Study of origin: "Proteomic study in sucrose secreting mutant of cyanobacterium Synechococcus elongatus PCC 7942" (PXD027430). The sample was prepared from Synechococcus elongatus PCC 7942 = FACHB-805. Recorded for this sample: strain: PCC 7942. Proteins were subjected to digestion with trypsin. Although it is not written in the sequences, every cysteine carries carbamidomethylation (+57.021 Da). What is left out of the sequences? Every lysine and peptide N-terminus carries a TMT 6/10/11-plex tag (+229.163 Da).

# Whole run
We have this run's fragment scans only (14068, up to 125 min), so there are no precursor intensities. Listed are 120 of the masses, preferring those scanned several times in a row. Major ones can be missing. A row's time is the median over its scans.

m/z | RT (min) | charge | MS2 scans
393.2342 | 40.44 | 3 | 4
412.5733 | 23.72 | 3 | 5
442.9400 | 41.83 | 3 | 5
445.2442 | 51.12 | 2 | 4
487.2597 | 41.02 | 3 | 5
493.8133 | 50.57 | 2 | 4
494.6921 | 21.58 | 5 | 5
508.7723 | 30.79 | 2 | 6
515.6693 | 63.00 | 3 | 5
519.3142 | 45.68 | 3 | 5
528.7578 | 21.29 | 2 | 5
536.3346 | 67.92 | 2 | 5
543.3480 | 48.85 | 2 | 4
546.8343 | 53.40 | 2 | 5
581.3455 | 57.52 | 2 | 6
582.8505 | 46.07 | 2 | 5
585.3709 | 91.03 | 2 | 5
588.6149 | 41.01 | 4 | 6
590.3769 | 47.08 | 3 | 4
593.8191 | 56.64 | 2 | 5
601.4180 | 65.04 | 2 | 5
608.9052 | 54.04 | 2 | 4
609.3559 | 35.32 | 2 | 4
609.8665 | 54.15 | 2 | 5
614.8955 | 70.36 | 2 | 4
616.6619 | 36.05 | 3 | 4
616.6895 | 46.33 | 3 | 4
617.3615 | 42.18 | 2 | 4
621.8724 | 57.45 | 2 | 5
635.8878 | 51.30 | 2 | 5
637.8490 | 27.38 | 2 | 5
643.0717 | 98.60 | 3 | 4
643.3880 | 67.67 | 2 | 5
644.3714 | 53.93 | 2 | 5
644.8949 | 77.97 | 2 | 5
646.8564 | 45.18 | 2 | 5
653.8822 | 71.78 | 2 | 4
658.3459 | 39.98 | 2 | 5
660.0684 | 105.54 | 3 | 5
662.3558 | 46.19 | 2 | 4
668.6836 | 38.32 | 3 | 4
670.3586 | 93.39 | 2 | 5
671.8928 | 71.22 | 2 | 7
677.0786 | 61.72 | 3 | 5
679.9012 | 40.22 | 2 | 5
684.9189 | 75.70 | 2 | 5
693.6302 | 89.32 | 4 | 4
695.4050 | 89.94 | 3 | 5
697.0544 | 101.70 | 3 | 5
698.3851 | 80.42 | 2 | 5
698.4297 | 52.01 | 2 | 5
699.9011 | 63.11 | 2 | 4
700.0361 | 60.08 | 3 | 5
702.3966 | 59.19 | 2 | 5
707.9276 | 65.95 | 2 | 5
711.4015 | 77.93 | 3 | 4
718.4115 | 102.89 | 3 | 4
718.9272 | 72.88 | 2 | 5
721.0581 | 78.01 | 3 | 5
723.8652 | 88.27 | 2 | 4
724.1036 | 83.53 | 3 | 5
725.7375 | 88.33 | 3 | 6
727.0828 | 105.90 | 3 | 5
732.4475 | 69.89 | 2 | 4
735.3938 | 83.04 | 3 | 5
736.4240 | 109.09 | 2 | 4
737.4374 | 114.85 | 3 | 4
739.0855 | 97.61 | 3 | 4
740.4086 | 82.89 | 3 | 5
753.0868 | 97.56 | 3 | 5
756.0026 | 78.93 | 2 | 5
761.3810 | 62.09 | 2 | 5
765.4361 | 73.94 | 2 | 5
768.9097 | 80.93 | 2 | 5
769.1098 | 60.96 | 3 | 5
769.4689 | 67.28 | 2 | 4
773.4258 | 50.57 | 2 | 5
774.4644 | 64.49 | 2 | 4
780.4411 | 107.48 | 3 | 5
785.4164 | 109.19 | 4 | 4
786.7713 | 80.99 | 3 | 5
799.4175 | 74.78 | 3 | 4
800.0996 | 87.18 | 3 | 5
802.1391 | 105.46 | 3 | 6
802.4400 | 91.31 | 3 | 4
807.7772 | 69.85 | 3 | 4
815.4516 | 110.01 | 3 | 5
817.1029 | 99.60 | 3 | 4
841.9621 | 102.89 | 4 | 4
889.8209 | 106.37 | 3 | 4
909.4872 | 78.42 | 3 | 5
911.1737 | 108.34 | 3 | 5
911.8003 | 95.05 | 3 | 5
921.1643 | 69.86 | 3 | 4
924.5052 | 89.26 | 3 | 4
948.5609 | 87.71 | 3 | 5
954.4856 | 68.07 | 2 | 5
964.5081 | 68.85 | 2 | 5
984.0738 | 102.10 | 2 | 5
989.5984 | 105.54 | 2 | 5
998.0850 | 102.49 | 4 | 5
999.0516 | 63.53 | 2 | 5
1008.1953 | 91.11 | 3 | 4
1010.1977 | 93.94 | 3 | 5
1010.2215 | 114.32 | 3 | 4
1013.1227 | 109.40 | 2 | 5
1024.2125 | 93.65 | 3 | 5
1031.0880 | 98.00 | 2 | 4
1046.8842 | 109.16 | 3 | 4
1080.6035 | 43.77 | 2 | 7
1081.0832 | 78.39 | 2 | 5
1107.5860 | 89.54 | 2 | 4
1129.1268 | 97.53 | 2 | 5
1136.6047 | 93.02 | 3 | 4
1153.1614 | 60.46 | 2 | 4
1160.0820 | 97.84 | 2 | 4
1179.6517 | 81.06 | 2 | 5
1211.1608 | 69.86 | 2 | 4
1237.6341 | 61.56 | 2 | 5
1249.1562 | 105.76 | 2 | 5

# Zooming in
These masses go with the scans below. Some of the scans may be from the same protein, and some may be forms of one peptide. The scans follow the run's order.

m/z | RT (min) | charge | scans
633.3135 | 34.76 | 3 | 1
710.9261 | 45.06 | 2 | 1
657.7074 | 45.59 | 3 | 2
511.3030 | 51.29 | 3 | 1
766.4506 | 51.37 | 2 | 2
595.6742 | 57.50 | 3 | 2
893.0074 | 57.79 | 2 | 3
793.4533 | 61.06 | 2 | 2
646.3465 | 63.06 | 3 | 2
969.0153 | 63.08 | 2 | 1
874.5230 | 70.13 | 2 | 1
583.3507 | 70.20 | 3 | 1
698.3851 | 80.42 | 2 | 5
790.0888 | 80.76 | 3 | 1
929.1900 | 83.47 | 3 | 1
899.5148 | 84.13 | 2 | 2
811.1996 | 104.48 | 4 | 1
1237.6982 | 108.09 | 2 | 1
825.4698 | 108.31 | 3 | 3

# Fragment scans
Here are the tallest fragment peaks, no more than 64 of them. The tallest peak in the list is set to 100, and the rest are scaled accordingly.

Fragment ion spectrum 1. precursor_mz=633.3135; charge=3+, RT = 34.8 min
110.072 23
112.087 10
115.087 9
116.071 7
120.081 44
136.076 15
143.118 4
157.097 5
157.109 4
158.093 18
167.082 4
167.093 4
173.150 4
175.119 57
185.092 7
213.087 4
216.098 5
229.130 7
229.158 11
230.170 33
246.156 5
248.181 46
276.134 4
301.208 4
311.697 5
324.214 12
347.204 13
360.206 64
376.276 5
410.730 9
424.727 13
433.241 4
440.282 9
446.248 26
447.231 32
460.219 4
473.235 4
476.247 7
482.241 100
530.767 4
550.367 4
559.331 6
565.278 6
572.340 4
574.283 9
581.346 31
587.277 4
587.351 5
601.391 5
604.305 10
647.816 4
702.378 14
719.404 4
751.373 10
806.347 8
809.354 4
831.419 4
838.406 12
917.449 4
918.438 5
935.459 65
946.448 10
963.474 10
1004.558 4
Possible identities:
#1 ARFDEDPSFQETAR | confident, 99%
Peak identities: {"y1 +R": 175.12, "y2 +A": 246.16, "y3 +T": 347.20, "y4 +E": 476.25, "y5 +Q": 604.31, "y6 +F": 751.37, "y7 +S": 838.41, "y8 +P": 935.46, "b1 +A": 301.21, "b2^2 +R": 229.16, "b4 +FD": 719.40, "b4^2": 360.21, "b5^2 +E": 424.73, "b6 +D": 963.47, "b6^2": 482.24, "b7^2 +P": 530.77, "b8^2 +S": 574.28, "b9^2 +F": 647.82, "y1-18": 157.11, "y1-17": 158.09, "y2-17": 229.13, "y5-17": 587.28, "y8-18": 917.45, "y8-17": 918.44, "b2-17": 440.28, "b3-17": 587.35, "b4-17": 702.38, "b5-17": 831.42, "b6-17": 946.45, "b6-18^2": 473.24, "b8-18^2": 565.28, "int PS-28": 157.10, "int PS-18": 167.08, "int PS": 185.09, "int DP": 213.09, "int FQ": 276.13, "int PSFQ": 460.22, "imm. R-17": 112.09, "imm. F": 120.08, "intact tag": 230.17}

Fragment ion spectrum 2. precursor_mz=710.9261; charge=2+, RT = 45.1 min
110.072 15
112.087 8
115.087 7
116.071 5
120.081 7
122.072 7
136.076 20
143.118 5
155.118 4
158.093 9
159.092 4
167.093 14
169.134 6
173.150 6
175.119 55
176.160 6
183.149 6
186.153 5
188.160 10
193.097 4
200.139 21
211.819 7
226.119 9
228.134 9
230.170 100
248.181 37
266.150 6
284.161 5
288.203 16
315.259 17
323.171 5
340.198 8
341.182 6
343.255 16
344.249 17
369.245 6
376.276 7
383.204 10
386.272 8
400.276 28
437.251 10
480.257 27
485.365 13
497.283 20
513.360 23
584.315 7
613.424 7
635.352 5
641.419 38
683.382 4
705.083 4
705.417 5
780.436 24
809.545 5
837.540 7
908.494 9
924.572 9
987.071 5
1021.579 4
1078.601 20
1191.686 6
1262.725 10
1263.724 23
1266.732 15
Possible identities:
#1 LGIQPVSPPQR | confident, 99%
Peak identities: {"y1 +R": 175.12, "y4 +PPQ": 497.28, "y5 +S": 584.32, "y6 +V": 683.38, "y7 +P": 780.44, "y8 +Q": 908.49, "y9 +I": 1021.58, "y10 +G": 1078.60, "b1 +L": 343.26, "b2 +G": 400.28, "b3 +I": 513.36, "b4 +Q": 641.42, "b6 +PV": 837.54, "b7 +S": 924.57, "y1-17": 158.09, "y3-17": 383.20, "y4-17": 480.26, "a1": 315.26, "a3": 485.37, "a4": 613.42, "a6": 809.55, "int QP": 226.12, "int PVS-18": 266.15, "int PVS": 284.16, "int PPQ": 323.17, "imm. R-17": 112.09, "intact tag": 230.17}

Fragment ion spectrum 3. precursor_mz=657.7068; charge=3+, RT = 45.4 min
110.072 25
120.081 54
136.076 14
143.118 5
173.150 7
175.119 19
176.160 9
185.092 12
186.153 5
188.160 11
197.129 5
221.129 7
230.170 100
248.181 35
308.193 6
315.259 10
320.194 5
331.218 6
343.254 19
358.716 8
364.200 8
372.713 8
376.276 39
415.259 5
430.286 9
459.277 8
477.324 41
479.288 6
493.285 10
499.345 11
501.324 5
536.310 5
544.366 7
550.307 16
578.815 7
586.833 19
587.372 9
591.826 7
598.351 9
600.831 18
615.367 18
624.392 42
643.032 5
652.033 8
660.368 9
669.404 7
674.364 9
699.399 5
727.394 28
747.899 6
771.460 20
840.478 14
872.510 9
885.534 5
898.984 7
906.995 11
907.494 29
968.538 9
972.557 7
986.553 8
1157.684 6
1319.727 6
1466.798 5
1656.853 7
Possible identities:
#1 TQRELQNTFFTK | confident, 99%
Peak identities: {"y1 +K": 376.28, "y2 +T": 477.32, "y3 +F": 624.39, "y4 +F": 771.46, "y5 +T": 872.51, "y6 +N": 986.55, "b1 +T": 331.22, "b2 +Q": 459.28, "b3^2 +R": 308.19, "b4^2 +E": 372.71, "b6^2 +LQ": 493.29, "b7^2 +N": 550.31, "b8^2 +T": 600.83, "b9^2 +F": 674.36, "b10^2 +F": 747.90, "b3-17": 598.35, "b4-17": 727.39, "b4-17^2": 364.20, "b5-17": 840.48, "b6-17": 968.54, "b8-18^2": 591.83, "prec-17^3": 652.03, "imm. F": 120.08, "intact tag": 230.17}

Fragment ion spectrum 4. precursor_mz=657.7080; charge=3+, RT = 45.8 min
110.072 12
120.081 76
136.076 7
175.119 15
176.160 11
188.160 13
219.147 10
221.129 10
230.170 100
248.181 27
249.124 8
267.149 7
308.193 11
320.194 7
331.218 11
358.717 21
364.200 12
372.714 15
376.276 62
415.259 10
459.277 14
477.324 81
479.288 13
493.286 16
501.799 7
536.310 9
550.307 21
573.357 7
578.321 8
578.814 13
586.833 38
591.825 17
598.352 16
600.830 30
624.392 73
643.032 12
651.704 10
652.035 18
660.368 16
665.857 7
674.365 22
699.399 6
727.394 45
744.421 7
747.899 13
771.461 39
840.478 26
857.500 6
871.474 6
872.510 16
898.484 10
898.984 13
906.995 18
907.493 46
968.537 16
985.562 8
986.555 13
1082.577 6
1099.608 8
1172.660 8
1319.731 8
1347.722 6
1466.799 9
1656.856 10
The same precursor as scan 3 and at about the same time. The peaks in common include that scan's b9^2, b10^2, y1, y2, y3, y4, y5 and y6.
Possible identities:
#1 TQRELQNTFFTK | confident, 99%
Peak identities: {"y1 +K": 376.28, "y2 +T": 477.32, "y3 +F": 624.39, "y4 +F": 771.46, "y5 +T": 872.51, "y6 +N": 986.56, "b1 +T": 331.22, "b2 +Q": 459.28, "b3^2 +R": 308.19, "b4 +E": 744.42, "b4^2": 372.71, "b5 +L": 857.50, "b6 +Q": 985.56, "b6^2": 493.29, "b7 +N": 1099.61, "b7^2": 550.31, "b8^2 +T": 600.83, "b9 +F": 1347.72, "b9^2": 674.37, "b10^2 +F": 747.90, "b3-17": 598.35, "b4-17": 727.39, "b4-17^2": 364.20, "b5-17": 840.48, "b6-17": 968.54, "b7-17": 1082.58, "b8-18^2": 591.83, "b9-17^2": 665.86, "a9": 1319.73, "prec-18^3": 651.70, "prec-17^3": 652.04, "int TF-28": 221.13, "int TF": 249.12, "imm. F": 120.08, "intact tag": 230.17}

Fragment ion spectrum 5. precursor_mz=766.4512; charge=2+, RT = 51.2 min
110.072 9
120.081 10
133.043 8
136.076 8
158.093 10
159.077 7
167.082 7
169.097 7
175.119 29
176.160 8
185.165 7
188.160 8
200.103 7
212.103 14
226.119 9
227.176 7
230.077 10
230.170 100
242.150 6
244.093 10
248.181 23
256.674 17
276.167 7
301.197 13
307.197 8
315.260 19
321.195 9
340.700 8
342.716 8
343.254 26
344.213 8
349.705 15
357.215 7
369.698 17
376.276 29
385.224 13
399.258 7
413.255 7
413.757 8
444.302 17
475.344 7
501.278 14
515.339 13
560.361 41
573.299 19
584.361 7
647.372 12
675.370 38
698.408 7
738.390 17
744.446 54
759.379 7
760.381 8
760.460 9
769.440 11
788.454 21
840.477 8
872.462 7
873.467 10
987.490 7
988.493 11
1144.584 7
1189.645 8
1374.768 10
Possible identities:
#1 ITACLPSPSK | confident, 99%
Peak identities: {"y1 +K": 376.28, "y3 +PS": 560.36, "y5 +PS": 744.45, "y9": 1189.65, "b1 +I": 343.25, "b2 +T": 444.30, "b3 +A": 515.34, "b4 +C": 675.37, "b5 +L": 788.45, "a1": 315.26, "a4": 647.37, "a5": 760.46, "imm. C(cam)": 133.04, "intact tag": 230.17}

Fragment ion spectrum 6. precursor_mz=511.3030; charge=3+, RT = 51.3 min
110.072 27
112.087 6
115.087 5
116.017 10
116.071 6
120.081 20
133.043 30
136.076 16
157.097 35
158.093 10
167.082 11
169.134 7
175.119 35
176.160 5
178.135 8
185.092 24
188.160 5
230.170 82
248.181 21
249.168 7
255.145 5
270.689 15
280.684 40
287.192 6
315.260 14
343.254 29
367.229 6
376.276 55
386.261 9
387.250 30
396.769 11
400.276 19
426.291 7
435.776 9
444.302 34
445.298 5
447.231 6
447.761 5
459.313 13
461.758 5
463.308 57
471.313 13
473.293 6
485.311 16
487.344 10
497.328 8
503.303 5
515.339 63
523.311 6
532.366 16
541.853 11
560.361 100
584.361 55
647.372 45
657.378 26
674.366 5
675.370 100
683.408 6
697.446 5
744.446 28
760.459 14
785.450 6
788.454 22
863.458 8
The same neutral mass as scan 5, at another charge and at about the same time. The peaks in common include scan 5's b1, b2, b3, b4, b5, y1, y3 and y5.
Possible identities:
#1 ITACLPSPSK | confident, 99%
Peak identities: {"y1 +K": 376.28, "y2 +S": 463.31, "y3 +P": 560.36, "y3^2": 280.68, "y5 +PS": 744.45, "b1 +I": 343.25, "b2 +T": 444.30, "b3 +A": 515.34, "b4 +C": 675.37, "b5 +L": 788.45, "y2-18": 445.30, "b2-18": 426.29, "b3-18": 497.33, "a1": 315.26, "a3": 487.34, "a4": 647.37, "a5": 760.46, "int PS-28": 157.10, "int PS-18": 167.08, "int PS": 185.09, "imm. C(cam)": 133.04, "intact tag": 230.17}

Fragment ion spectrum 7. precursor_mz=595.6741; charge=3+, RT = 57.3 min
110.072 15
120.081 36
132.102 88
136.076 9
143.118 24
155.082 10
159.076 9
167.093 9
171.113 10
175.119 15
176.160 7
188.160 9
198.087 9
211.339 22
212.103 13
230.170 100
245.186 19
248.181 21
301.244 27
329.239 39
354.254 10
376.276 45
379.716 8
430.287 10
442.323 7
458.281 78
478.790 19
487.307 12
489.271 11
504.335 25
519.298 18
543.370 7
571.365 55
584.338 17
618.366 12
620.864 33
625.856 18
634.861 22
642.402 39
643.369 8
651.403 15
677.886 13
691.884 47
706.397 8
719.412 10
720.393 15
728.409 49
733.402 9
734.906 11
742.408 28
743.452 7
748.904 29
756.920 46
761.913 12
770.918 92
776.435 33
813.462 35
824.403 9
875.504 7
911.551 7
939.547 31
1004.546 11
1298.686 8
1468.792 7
Possible identities:
#1 VELATGRPNTNTGLL | confident, 99%
Peak identities: {"y1 +L": 132.10, "y2 +L": 245.19, "b1 +V": 329.24, "b2 +E": 458.28, "b3 +L": 571.37, "b4 +A": 642.40, "b5 +T": 743.45, "b7^2 +GR": 478.79, "b9^2 +PN": 584.34, "b10^2 +T": 634.86, "b11^2 +N": 691.88, "b12^2 +T": 742.41, "b13^2 +G": 770.92, "b7-17": 939.55, "b10-18^2": 625.86, "b12-18^2": 733.40, "b13-18^2": 761.91, "a1": 301.24, "a2": 430.29, "a3": 543.37, "int GL-28": 143.12, "int TG": 159.08, "int GL": 171.11, "int PN": 212.10, "intact tag": 230.17}

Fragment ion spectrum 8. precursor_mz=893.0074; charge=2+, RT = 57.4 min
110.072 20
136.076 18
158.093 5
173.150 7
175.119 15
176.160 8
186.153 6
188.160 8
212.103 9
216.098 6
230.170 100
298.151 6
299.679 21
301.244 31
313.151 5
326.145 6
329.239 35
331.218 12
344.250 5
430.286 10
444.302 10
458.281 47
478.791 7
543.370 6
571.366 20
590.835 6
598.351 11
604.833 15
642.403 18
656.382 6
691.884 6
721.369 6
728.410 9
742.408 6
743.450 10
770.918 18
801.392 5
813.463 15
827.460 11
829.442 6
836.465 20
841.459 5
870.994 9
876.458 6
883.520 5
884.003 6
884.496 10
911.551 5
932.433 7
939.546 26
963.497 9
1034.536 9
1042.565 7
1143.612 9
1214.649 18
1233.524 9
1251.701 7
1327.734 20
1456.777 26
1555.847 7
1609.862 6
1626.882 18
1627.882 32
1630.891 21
Same neutral mass as scan 7, at another charge and at about the same time. Shared peaks include that scan's b2, b3, b4, b5, b7^2, b11^2, b12^2 and b13^2.
Possible identities:
#1 VELATGRPNTNTGLL | confident, 99%
Peak identities: {"y8": 829.44, "y10 +GR": 1042.57, "y11 +T": 1143.61, "y12 +A": 1214.65, "y13 +L": 1327.73, "y14 +E": 1456.78, "b1 +V": 329.24, "b2 +E": 458.28, "b3 +L": 571.37, "b4 +A": 642.40, "b5 +T": 743.45, "b7^2 +GR": 478.79, "b11^2": 691.88, "b12^2 +T": 742.41, "b13^2 +G": 770.92, "b14^2 +L": 827.46, "b7-17": 939.55, "b10-17": 1251.70, "a1": 301.24, "a2": 430.29, "a3": 543.37, "prec-18^2": 884.00, "prec-17^2": 884.50, "int PN": 212.10, "int NT": 216.10, "int PNT": 313.15, "intact tag": 230.17}
Probable second peptide in the scan: YQEALEAHYAANPDFIQPESR (3+, m/z 893.44): y1 175.12, b4 721.37, y7 876.46, b6 963.50, b7 1034.54

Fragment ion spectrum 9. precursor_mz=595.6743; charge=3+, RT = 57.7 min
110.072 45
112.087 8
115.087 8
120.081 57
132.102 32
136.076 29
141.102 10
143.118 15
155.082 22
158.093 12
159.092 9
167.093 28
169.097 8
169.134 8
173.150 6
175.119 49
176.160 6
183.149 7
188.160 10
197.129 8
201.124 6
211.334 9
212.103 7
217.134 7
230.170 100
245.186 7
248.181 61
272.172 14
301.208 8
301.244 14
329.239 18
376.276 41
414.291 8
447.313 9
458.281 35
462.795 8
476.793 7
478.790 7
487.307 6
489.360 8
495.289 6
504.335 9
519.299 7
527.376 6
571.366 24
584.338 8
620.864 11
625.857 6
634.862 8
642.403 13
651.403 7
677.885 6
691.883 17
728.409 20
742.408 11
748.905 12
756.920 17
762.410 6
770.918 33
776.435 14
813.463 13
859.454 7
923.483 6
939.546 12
The same precursor as scan 7 and at about the same time. The peaks in common include scan 7's b7^2, b9^2, b10^2, b11^2, b12^2, b13^2, y1 and y2.
Possible identities:
#1 VELATGRPNTNTGLL | confident, 99%
Peak identities: {"y1 +L": 132.10, "y2 +L": 245.19, "b1 +V": 329.24, "b2 +E": 458.28, "b3 +L": 571.37, "b4 +A": 642.40, "b7^2 +TGR": 478.79, "b9^2 +PN": 584.34, "b10^2 +T": 634.86, "b11^2 +N": 691.88, "b12^2 +T": 742.41, "b13^2 +G": 770.92, "b7-17": 939.55, "b10-18^2": 625.86, "b13-17^2": 762.41, "a1": 301.24, "imm. R-17": 112.09, "intact tag": 230.17}

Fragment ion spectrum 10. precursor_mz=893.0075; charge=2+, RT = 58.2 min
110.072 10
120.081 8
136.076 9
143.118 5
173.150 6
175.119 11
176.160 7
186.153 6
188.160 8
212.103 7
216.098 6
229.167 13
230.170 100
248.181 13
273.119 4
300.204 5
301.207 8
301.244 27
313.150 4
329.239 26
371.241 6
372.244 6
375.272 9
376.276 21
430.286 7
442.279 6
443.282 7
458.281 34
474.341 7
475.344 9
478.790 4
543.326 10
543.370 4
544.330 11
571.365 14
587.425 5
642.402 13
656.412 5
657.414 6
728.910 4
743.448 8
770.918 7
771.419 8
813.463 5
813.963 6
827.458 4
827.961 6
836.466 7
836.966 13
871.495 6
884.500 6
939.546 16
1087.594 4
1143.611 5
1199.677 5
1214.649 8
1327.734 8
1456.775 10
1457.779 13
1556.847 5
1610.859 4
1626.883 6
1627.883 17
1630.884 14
Same neutral mass as scan 7, in a different charge state. Shared peaks include that scan's b1, b2, b3, b4, b5, b7^2 and b13^2.
Possible identities:
#1 VELATGRPNTNTGLL | confident, 99%
Peak identities: {"y11": 1143.61, "y12 +A": 1214.65, "y13 +L": 1327.73, "y14 +E": 1456.78, "b1 +V": 329.24, "b2 +E": 458.28, "b3 +L": 571.37, "b4 +A": 642.40, "b5 +T": 743.45, "b7^2 +GR": 478.79, "b13^2": 770.92, "b14^2 +L": 827.46, "b7-17": 939.55, "a1": 301.24, "a2": 430.29, "a3": 543.37, "prec-17^2": 884.50, "int NTG": 273.12, "int PNT": 313.15, "intact tag": 230.17, "b13^2 iso1": 771.42, "b14^2 iso1": 827.96, "y14 iso1": 1457.78}

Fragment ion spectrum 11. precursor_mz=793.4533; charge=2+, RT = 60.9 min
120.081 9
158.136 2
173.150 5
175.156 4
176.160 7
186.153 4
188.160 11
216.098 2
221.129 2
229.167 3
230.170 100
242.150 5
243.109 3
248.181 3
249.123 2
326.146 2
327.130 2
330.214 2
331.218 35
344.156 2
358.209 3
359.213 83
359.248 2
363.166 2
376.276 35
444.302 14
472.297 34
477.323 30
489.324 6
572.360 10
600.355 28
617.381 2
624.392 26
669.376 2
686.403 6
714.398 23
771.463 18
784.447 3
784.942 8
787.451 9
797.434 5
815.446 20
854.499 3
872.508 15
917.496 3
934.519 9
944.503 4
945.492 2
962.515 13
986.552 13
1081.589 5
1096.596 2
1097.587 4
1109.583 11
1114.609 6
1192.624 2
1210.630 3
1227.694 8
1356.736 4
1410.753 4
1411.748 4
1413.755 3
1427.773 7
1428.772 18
Compared with scan 3, this peptide measures about 385.21 Da lighter. Shared peaks include scan 3's y1, y2, y3, y4, y5 and y6.
Possible identities:
#1 ELQNTFFTK | confident, 99%
Peak identities: {"y1 +K": 376.28, "y2 +T": 477.32, "y3 +F": 624.39, "y4 +F": 771.46, "y5 +T": 872.51, "y6 +N": 986.55, "y7 +Q": 1114.61, "y8 +L": 1227.69, "b1 +E": 359.21, "b2 +L": 472.30, "b3 +Q": 600.36, "b4 +N": 714.40, "b5 +T": 815.45, "b6 +F": 962.52, "b7 +F": 1109.58, "b8 +T": 1210.63, "y1-17": 359.25, "y5-18": 854.50, "y7-18": 1096.60, "y7-17": 1097.59, "b5-18": 797.43, "b6-18": 944.50, "b6-17": 945.49, "b8-18": 1192.62, "a1": 331.22, "a2": 444.30, "a3": 572.36, "a4": 686.40, "a5": 787.45, "a6": 934.52, "a7": 1081.59, "prec-18^2": 784.45, "prec-17^2": 784.94, "int NT": 216.10, "int TF-28": 221.13, "int LQ": 242.15, "int QN": 243.11, "int TF": 249.12, "int QNT-18": 326.15, "int QNT": 344.16, "int NTF": 363.17, "imm. F": 120.08, "intact tag": 230.17}

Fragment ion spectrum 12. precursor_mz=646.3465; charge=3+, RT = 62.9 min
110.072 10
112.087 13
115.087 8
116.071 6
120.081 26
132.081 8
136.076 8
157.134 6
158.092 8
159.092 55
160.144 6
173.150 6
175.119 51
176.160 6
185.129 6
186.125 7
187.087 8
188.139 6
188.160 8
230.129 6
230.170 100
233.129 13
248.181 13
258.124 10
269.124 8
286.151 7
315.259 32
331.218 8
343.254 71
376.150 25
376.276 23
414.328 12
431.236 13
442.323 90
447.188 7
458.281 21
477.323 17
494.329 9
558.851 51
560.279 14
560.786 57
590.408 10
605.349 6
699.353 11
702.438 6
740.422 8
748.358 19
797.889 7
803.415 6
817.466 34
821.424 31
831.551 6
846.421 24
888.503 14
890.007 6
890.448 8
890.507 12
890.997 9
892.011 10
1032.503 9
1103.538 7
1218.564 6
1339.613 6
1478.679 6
Possible identities:
#1 LVPYDAWFREQQR | confident, 99%
Peak identities: {"y1 +R": 175.12, "y3 +QQ": 431.24, "y4 +E": 560.28, "y8^2": 560.79, "y11^2 +PYD": 748.36, "y12^2 +V": 797.89, "b1 +L": 343.25, "b2 +V": 442.32, "b4 +PY": 702.44, "b5 +D": 817.47, "b6 +A": 888.50, "y1-17": 158.09, "y2-17": 286.15, "y5-17": 699.35, "y6-17": 846.42, "y7-17": 1032.50, "y8-17": 1103.54, "y9-17": 1218.56, "y11-17": 1478.68, "a1": 315.26, "a2": 414.33, "int AW-28": 230.13, "int AW": 258.12, "int PYD": 376.15, "int PYDA": 447.19, "imm. R-17": 112.09, "imm. F": 120.08, "imm. Y": 136.08, "imm. W": 159.09, "intact tag": 230.17}

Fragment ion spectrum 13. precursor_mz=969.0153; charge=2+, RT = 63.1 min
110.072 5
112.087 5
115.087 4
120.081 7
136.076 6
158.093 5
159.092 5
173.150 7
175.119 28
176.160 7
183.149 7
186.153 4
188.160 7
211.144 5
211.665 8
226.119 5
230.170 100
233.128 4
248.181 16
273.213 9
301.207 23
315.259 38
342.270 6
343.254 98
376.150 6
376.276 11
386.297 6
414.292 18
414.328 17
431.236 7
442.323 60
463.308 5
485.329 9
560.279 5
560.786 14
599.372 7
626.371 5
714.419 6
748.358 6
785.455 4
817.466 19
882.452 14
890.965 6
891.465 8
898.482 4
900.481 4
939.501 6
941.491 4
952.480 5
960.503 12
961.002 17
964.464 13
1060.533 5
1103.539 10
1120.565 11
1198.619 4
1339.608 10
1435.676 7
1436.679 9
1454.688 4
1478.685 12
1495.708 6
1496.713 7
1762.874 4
Same neutral mass as scan 12, in a different charge state and at about the same time. Recurring here: that scan's b1, b2, b5, y1, y3, y4, y8^2 and y11^2.
Possible identities:
#1 LVPYDAWFREQQR | confident, 99%
Peak identities: {"y1 +R": 175.12, "y3 +QQ": 431.24, "y4 +E": 560.28, "y8": 1120.57, "y8^2": 560.79, "y11 +PYD": 1495.71, "y11^2": 748.36, "b1 +L": 343.25, "b2 +V": 442.32, "b5 +PYD": 817.47, "y1-17": 158.09, "y8-17": 1103.54, "y11-17": 1478.69, "a1": 315.26, "a2": 414.33, "prec-17^2": 960.50, "int PYD": 376.15, "imm. R-17": 112.09, "imm. F": 120.08, "imm. Y": 136.08, "imm. W": 159.09, "intact tag": 230.17, "prec-17^2 iso1": 961.00, "y11 iso1": 1496.71}

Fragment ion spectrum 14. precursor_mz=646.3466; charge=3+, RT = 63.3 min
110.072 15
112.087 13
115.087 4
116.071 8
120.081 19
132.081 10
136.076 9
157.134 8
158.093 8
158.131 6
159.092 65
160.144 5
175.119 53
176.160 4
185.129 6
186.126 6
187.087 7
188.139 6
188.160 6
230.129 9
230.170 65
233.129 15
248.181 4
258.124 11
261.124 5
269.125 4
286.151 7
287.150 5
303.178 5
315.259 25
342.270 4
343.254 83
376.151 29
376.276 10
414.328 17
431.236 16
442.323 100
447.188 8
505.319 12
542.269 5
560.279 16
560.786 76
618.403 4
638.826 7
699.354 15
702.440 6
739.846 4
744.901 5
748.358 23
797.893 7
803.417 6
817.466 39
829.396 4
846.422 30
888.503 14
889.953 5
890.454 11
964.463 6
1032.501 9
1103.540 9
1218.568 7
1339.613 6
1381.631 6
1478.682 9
Same precursor as scan 12 and at about the same time. Shared peaks include that scan's b5, b6, y1, y3, y4, y8^2, y11^2 and y12^2.
Possible identities:
#1 LVPYDAWFREQQR | confident, 99%
Peak identities: {"y1 +R": 175.12, "y2 +Q": 303.18, "y3 +Q": 431.24, "y4 +E": 560.28, "y8^2": 560.79, "y11^2 +PYD": 748.36, "y12^2 +V": 797.89, "b1 +L": 343.25, "b2 +V": 442.32, "b4 +PY": 702.44, "b5 +D": 817.47, "b6 +A": 888.50, "y1-17": 158.09, "y2-17": 286.15, "y4-18": 542.27, "y5-17": 699.35, "y6-17": 846.42, "y7-17": 1032.50, "y8-17": 1103.54, "y9-17": 1218.57, "y10-17": 1381.63, "y11-17": 1478.68, "y11-17^2": 739.85, "b10-18^2": 744.90, "a1": 315.26, "a2": 414.33, "int AW-28": 230.13, "int PY-28": 233.13, "int AW": 258.12, "int PY": 261.12, "int PYD": 376.15, "int PYDA": 447.19, "imm. R-17": 112.09, "imm. F": 120.08, "imm. Y": 136.08, "imm. W": 159.09, "intact tag": 230.17}

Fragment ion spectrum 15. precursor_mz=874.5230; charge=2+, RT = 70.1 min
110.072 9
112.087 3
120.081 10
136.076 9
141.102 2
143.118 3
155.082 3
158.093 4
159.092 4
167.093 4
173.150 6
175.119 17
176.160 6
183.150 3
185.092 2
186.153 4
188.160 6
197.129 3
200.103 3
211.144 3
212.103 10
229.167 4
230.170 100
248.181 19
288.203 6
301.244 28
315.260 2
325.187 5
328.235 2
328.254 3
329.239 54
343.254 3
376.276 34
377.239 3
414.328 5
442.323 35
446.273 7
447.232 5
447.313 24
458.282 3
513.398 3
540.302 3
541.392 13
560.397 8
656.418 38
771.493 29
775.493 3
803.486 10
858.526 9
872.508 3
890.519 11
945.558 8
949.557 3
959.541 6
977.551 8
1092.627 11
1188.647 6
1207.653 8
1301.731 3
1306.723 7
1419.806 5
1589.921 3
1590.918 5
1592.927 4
Possible identities:
#1 VIVDFSSPNIAK | confident, 99%
Peak identities: {"y1 +K": 376.28, "y2 +A": 447.31, "y3 +I": 560.40, "y5 +PN": 771.49, "y6 +S": 858.53, "y7 +S": 945.56, "y8 +F": 1092.63, "y9 +D": 1207.65, "y10 +V": 1306.72, "y11 +I": 1419.81, "b1 +V": 329.24, "b2 +I": 442.32, "b3 +V": 541.39, "b4 +D": 656.42, "b5 +F": 803.49, "b6 +S": 890.52, "b7 +S": 977.55, "b9 +PN": 1188.65, "b10 +I": 1301.73, "b6-18": 872.51, "b7-18": 959.54, "a1": 301.24, "a2": 414.33, "a3": 513.40, "a5": 775.49, "a7": 949.56, "int SP": 185.09, "int PN": 212.10, "int PNI": 325.19, "imm. F": 120.08, "intact tag": 230.17}

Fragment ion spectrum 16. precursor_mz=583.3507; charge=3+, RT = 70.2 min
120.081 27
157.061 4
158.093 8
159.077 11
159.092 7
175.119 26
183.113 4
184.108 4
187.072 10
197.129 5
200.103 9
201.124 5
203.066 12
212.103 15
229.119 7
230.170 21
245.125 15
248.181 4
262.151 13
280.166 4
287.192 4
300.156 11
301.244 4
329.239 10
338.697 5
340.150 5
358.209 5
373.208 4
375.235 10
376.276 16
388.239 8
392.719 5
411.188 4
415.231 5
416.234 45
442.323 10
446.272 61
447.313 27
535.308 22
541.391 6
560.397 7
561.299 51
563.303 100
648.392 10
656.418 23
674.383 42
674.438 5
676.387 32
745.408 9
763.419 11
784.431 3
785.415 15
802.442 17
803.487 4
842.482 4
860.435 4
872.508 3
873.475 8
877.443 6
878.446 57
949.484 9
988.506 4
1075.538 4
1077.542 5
The same neutral mass as scan 15, in a different charge state and at about the same time. The peaks in common include scan 15's b1, b2, b3, b4, b5, y1, y2 and y3.
Possible identities:
#1 VIVDFSSPNIAK | confident, 99%
Peak identities: {"y1 +K": 376.28, "y2 +A": 447.31, "y3 +I": 560.40, "y4 +N": 674.44, "b1 +V": 329.24, "b2 +I": 442.32, "b3 +V": 541.39, "b4 +D": 656.42, "b5 +F": 803.49, "b6-18": 872.51, "a1": 301.24, "imm. F": 120.08, "intact tag": 230.17}
Probable second peptide in the scan: GEFLSDAQLDALSR (3+, m/z 584.31): y1 175.12, y2 262.15, y3 375.24, b2 416.23, y4 446.27, y5 561.30, b3 563.30, y6 674.38, b4 676.39, b5 763.42, y7 802.44, y8 873.48, b6 878.45, b7 949.48, y9 988.51, y10 1075.54, b8 1077.54

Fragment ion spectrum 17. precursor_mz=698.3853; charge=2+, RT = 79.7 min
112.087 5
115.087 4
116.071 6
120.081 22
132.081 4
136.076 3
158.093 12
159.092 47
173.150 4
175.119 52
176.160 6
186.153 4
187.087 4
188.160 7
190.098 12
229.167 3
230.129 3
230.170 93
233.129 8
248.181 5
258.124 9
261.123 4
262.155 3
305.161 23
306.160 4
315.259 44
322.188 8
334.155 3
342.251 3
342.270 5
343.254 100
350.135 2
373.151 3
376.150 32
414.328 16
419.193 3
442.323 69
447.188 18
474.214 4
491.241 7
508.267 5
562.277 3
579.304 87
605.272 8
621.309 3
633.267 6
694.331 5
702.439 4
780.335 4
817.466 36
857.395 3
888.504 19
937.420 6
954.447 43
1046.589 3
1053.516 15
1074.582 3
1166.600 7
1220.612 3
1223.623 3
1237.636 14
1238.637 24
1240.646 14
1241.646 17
Compared with scan 13, this peptide measures about 541.26 Da lighter. The peaks in common include that scan's b1, b2, b5 and y1. Moved by the same mass: scan 13's y8 to 579.30 (y4 here), y11 to 954.45 (y7 here).
Possible identities:
#1 LVPYDAWFR | confident, 99%
Peak identities: {"y1 +R": 175.12, "y2 +F": 322.19, "y3 +W": 508.27, "y4 +A": 579.30, "y5 +D": 694.33, "y6 +Y": 857.40, "y7 +P": 954.45, "y8 +V": 1053.52, "b1 +L": 343.25, "b2 +V": 442.32, "b4 +PY": 702.44, "b5 +D": 817.47, "b6 +A": 888.50, "b7 +W": 1074.58, "y1-17": 158.09, "y2-17": 305.16, "y3-17": 491.24, "y4-17": 562.28, "y7-17": 937.42, "a1": 315.26, "a2": 414.33, "a7": 1046.59, "int AW-28": 230.13, "int PY-28": 233.13, "int AW": 258.12, "int PY": 261.12, "int WF-28": 306.16, "int WF": 334.16, "int YDA": 350.14, "int DAW": 373.15, "int PYD": 376.15, "int PYDA": 447.19, "int PYDAW": 633.27, "int PYDAWF": 780.34, "imm. R-17": 112.09, "imm. F": 120.08, "imm. Y": 136.08, "imm. W": 159.09, "intact tag": 230.17}

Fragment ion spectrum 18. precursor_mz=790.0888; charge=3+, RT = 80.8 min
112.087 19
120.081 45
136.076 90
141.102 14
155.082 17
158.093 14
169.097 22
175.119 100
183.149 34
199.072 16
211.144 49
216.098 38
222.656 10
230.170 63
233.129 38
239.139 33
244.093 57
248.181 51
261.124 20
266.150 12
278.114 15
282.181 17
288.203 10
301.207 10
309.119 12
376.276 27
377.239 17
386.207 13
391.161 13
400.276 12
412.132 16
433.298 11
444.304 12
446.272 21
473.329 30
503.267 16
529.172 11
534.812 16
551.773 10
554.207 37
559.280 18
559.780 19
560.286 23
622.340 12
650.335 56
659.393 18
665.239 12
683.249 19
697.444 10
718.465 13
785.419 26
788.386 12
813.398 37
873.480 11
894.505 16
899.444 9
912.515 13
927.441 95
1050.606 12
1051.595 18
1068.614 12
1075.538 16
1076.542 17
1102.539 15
Possible identities:
#1 GESFYNPYLPAIVEDLRR | fairly confident, 90%
Peak identities: {"y1 +R": 175.12, "y3 +LR": 444.30, "y3^2": 222.66, "y9": 1068.61, "y9^2": 534.81, "b3 +GES": 503.27, "b4 +F": 650.34, "b5 +Y": 813.40, "b6 +N": 927.44, "y1-17": 158.09, "y9-18": 1050.61, "y9-17": 1051.60, "a4": 622.34, "a6": 899.44, "int LPA": 282.18, "imm. R-17": 112.09, "imm. F": 120.08, "imm. Y": 136.08, "intact tag": 230.17}

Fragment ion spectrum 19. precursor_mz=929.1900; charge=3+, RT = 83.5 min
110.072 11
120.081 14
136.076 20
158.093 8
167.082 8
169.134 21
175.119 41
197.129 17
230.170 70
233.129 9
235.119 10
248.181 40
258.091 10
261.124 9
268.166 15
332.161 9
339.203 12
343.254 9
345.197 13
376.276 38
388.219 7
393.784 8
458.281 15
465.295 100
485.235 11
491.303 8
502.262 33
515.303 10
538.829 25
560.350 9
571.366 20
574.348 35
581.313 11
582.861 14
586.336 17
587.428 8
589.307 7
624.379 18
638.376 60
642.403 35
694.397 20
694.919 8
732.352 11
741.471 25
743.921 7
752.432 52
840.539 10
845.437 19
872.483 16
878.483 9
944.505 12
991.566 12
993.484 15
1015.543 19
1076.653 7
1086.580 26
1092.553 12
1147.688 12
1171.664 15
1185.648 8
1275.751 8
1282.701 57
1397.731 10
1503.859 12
Possible identities:
#1 KGGIDFAQLDPVAAVLTEPTER | confident, 99%
Peak identities: {"y1 +R": 175.12, "y4 +PTE": 502.26, "y6 +TE": 732.35, "y7 +L": 845.44, "y8 +V": 944.51, "y9 +A": 1015.54, "y10 +A": 1086.58, "y11 +V": 1185.65, "y12 +P": 1282.70, "y13 +D": 1397.73, "b1 +K": 587.43, "b5^2": 465.30, "b6 +F": 1076.65, "b6^2": 538.83, "b7 +A": 1147.69, "b7^2": 574.35, "b8 +Q": 1275.75, "b8^2": 638.38, "b9^2 +L": 694.92, "b10 +D": 1503.86, "b10^2": 752.43, "y1-17": 158.09, "y4-17": 485.24, "b10-17^2": 743.92, "int PV-28": 169.13, "int PV": 197.13, "int PVA": 268.17, "int PVAA": 339.20, "imm. F": 120.08, "intact tag": 230.17}

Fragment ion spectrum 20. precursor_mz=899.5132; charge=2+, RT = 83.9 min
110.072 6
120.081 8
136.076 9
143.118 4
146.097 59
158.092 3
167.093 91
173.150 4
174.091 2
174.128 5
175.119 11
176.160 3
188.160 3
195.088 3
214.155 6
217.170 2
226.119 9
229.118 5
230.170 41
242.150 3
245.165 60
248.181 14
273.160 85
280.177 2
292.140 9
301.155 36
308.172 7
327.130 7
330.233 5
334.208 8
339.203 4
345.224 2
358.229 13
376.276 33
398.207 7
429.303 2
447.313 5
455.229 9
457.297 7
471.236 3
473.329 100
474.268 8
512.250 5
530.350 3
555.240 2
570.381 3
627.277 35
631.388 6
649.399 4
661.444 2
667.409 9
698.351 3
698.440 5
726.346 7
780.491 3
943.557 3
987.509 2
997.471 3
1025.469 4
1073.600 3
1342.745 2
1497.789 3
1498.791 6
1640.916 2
Possible identities:
#1 QVLQLGEVLDEVAR | fairly confident, 90%
Peak identities: {"y1 +R": 175.12, "y3 +VA": 345.22, "y4 +E": 474.27, "y9": 987.51, "b1 +Q": 358.23, "b2 +V": 457.30, "b3 +L": 570.38, "b4 +Q": 698.44, "y1-17": 158.09, "a1": 330.23, "a2": 429.30, "intact tag": 230.17}

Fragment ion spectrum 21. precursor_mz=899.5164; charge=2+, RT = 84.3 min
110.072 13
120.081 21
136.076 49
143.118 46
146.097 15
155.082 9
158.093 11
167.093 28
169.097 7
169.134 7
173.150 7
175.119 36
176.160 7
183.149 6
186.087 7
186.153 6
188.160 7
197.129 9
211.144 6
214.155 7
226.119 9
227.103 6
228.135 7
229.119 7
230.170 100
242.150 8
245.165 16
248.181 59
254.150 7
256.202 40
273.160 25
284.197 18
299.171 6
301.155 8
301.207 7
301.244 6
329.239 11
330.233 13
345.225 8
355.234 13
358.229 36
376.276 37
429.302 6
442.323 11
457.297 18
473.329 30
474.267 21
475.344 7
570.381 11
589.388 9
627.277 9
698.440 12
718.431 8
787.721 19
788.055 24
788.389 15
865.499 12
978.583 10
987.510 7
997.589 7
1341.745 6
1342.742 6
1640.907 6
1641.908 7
Same precursor as scan 20 and at about the same time. Recurring here: that scan's b1, b2, b3, b4, y1, y3, y4 and y9.
Possible identities:
#1 QVLQLGEVLDEVAR | confident, 99%
Peak identities: {"y1 +R": 175.12, "y3 +VA": 345.23, "y4 +E": 474.27, "y9": 987.51, "y12 +LQL": 1341.75, "b1 +Q": 358.23, "b2 +V": 457.30, "b3 +L": 570.38, "b4 +Q": 698.44, "b7 +LGE": 997.59, "y1-17": 158.09, "a1": 330.23, "a2": 429.30, "intact tag": 230.17, "y12 iso1": 1342.74}

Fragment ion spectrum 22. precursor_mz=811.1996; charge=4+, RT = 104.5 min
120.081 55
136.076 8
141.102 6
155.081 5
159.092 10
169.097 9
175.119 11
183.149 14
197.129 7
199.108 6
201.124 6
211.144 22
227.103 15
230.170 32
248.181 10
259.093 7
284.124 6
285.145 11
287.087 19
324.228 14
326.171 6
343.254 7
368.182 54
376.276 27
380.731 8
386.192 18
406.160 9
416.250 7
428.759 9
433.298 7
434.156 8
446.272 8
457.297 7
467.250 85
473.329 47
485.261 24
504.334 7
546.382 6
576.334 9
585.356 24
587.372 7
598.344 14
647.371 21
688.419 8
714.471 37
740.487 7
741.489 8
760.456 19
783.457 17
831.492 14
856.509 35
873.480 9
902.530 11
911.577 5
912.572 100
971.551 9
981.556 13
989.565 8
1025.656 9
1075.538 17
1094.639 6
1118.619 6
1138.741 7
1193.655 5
Possible identities:
#1 FQAALAASFGPEWAATDPLLVPATNPK | confident, 99%
Peak identities: {"y1 +K": 376.28, "y2 +P": 473.33, "y3 +N": 587.37, "y4 +T": 688.42, "y6 +PA": 856.51, "y6^2": 428.76, "y13^2": 783.46, "b3 +FQA": 576.33, "b4 +A": 647.37, "b5 +L": 760.46, "b6 +A": 831.49, "b7 +A": 902.53, "b8 +S": 989.57, "b10 +FG": 1193.66, "b8-18": 971.55, "b9-18": 1118.62, "int GPE": 284.12, "int PLL": 324.23, "int DPL": 326.17, "imm. F": 120.08, "imm. W": 159.09, "intact tag": 230.17}

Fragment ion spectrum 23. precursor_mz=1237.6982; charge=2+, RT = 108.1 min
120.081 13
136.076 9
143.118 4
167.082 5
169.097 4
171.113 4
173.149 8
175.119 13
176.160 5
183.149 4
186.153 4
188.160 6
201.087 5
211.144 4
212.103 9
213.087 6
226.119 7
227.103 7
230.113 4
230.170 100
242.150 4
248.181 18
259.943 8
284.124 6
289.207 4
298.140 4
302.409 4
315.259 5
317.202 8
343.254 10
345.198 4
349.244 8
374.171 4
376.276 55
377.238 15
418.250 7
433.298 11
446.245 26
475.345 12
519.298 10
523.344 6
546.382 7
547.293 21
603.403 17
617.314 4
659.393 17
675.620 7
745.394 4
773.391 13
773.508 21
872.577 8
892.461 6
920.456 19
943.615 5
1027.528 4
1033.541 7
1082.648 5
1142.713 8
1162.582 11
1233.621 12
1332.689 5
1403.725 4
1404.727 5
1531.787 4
Possible identities:
#1 SETPEFIEAVAQAVGLGAVK | confident, 99%
Peak identities: {"y1 +K": 376.28, "y2 +V": 475.35, "y3 +A": 546.38, "y4 +G": 603.40, "y6 +GL": 773.51, "y7 +V": 872.58, "y8 +A": 943.62, "y10 +AQ": 1142.71, "b1 +S": 317.20, "b2 +E": 446.25, "b3 +T": 547.29, "b5 +PE": 773.39, "b6 +F": 920.46, "b7 +I": 1033.54, "b8 +E": 1162.58, "b9 +A": 1233.62, "b10 +V": 1332.69, "b11 +A": 1403.73, "b12 +Q": 1531.79, "a1": 289.21, "a2": 418.25, "a3": 519.30, "a5": 745.39, "a6": 892.46, "int AV-28": 143.12, "int AV": 171.11, "int EA": 201.09, "int PE": 227.10, "int AVA": 242.15, "int PEF": 374.17, "imm. F": 120.08, "intact tag": 230.17, "b11 iso1": 1404.73}

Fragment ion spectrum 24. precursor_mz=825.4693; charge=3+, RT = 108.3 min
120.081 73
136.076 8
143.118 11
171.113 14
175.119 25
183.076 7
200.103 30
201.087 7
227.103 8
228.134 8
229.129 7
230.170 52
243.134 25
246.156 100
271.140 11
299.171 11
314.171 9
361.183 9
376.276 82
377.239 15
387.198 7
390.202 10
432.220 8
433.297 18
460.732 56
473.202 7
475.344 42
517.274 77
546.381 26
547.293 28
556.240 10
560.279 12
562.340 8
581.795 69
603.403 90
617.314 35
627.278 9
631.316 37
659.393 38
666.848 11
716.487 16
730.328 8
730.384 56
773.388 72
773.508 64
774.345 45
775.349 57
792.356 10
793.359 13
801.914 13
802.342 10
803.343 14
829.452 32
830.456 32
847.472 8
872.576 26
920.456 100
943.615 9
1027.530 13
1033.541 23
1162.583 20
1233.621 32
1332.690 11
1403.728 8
Same neutral mass as scan 23, in a different charge state and at about the same time. Recurring here: scan 23's b11, y1, y2, y3, y4, y6, y7 and y8.
Possible identities:
#1 SETPEFIEAVAQAVGLGAVK | confident, 99%
Peak identities: {"y1 +K": 376.28, "y2 +V": 475.34, "y3 +A": 546.38, "y4 +G": 603.40, "y5 +L": 716.49, "y6 +G": 773.51, "y7 +V": 872.58, "y8 +A": 943.62, "b3 +SET": 547.29, "b5 +PE": 773.39, "b6 +F": 920.46, "b7 +I": 1033.54, "b8 +E": 1162.58, "b9 +A": 1233.62, "b10 +V": 1332.69, "b11 +A": 1403.73, "int AV-28": 143.12, "int AV": 171.11, "int EA-18": 183.08, "int AQ": 200.10, "int EA": 201.09, "int PE": 227.10, "int AVG": 228.13, "int IE": 243.13, "int AQA": 271.14, "int VAQ": 299.17, "int IEA": 314.17, "int EFI": 390.20, "imm. F": 120.08, "intact tag": 230.17}
Probable second peptide in the scan: FPYTTSTPGNNFASTPEGK (3+, m/z 825.43): y2 433.30, y3 562.34, y4 659.39, y6 847.47, b7 1027.53

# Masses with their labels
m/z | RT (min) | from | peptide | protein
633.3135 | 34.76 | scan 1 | ARFDEDPSFQETAR | argS
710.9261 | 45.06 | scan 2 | LGIQPVSPPQR | argS
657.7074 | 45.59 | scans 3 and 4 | TQRELQNTFFTK | apcC
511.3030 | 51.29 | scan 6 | ITACLPSPSK | apcC
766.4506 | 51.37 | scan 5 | ITACLPSPSK | apcC
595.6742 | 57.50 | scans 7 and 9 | VELATGRPNTNTGLL | apcC
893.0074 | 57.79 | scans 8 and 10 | VELATGRPNTNTGLL | apcC
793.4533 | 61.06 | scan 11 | ELQNTFFTK | apcC
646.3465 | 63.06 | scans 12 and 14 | LVPYDAWFREQQR | apcC
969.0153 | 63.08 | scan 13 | LVPYDAWFREQQR | apcC
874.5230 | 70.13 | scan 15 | VIVDFSSPNIAK | argS
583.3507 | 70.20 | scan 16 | VIVDFSSPNIAK | argS
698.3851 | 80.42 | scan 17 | LVPYDAWFR | apcC
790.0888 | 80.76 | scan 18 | GESFYNPYLPAIVEDLRR | argS
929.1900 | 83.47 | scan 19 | KGGIDFAQLDPVAAVLTEPTER | argS
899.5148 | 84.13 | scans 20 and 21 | QVLQLGEVLDEVAR | argS
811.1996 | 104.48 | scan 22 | FQAALAASFGPEWAATDPLLVPATNPK | argS
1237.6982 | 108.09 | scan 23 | SETPEFIEAVAQAVGLGAVK | argS
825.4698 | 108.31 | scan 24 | SETPEFIEAVAQAVGLGAVK | argS

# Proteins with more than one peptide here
- Scans 1, 2, 15, 16, 18, 19, 20, 21, 22, 23 and 24: 8 peptides of Arginine--tRNA ligase (argS, Q8KPU9). These scans cover residues 12-38, 108-130, 205-218, 261-278, 419-438, 481-502 and 507-520 of its 584 residues.
- Scans 3, 4, 5, 6, 7, 8, 9, 10, 11, 12, 13, 14 and 17: 6 peptides of Phycobilisome 7.8 kDa linker polypeptide, allophycocyanin-associated, core (apcC, P06114). These scans cover residues 6-15, 18-42 and 53-67 of its 67 residues.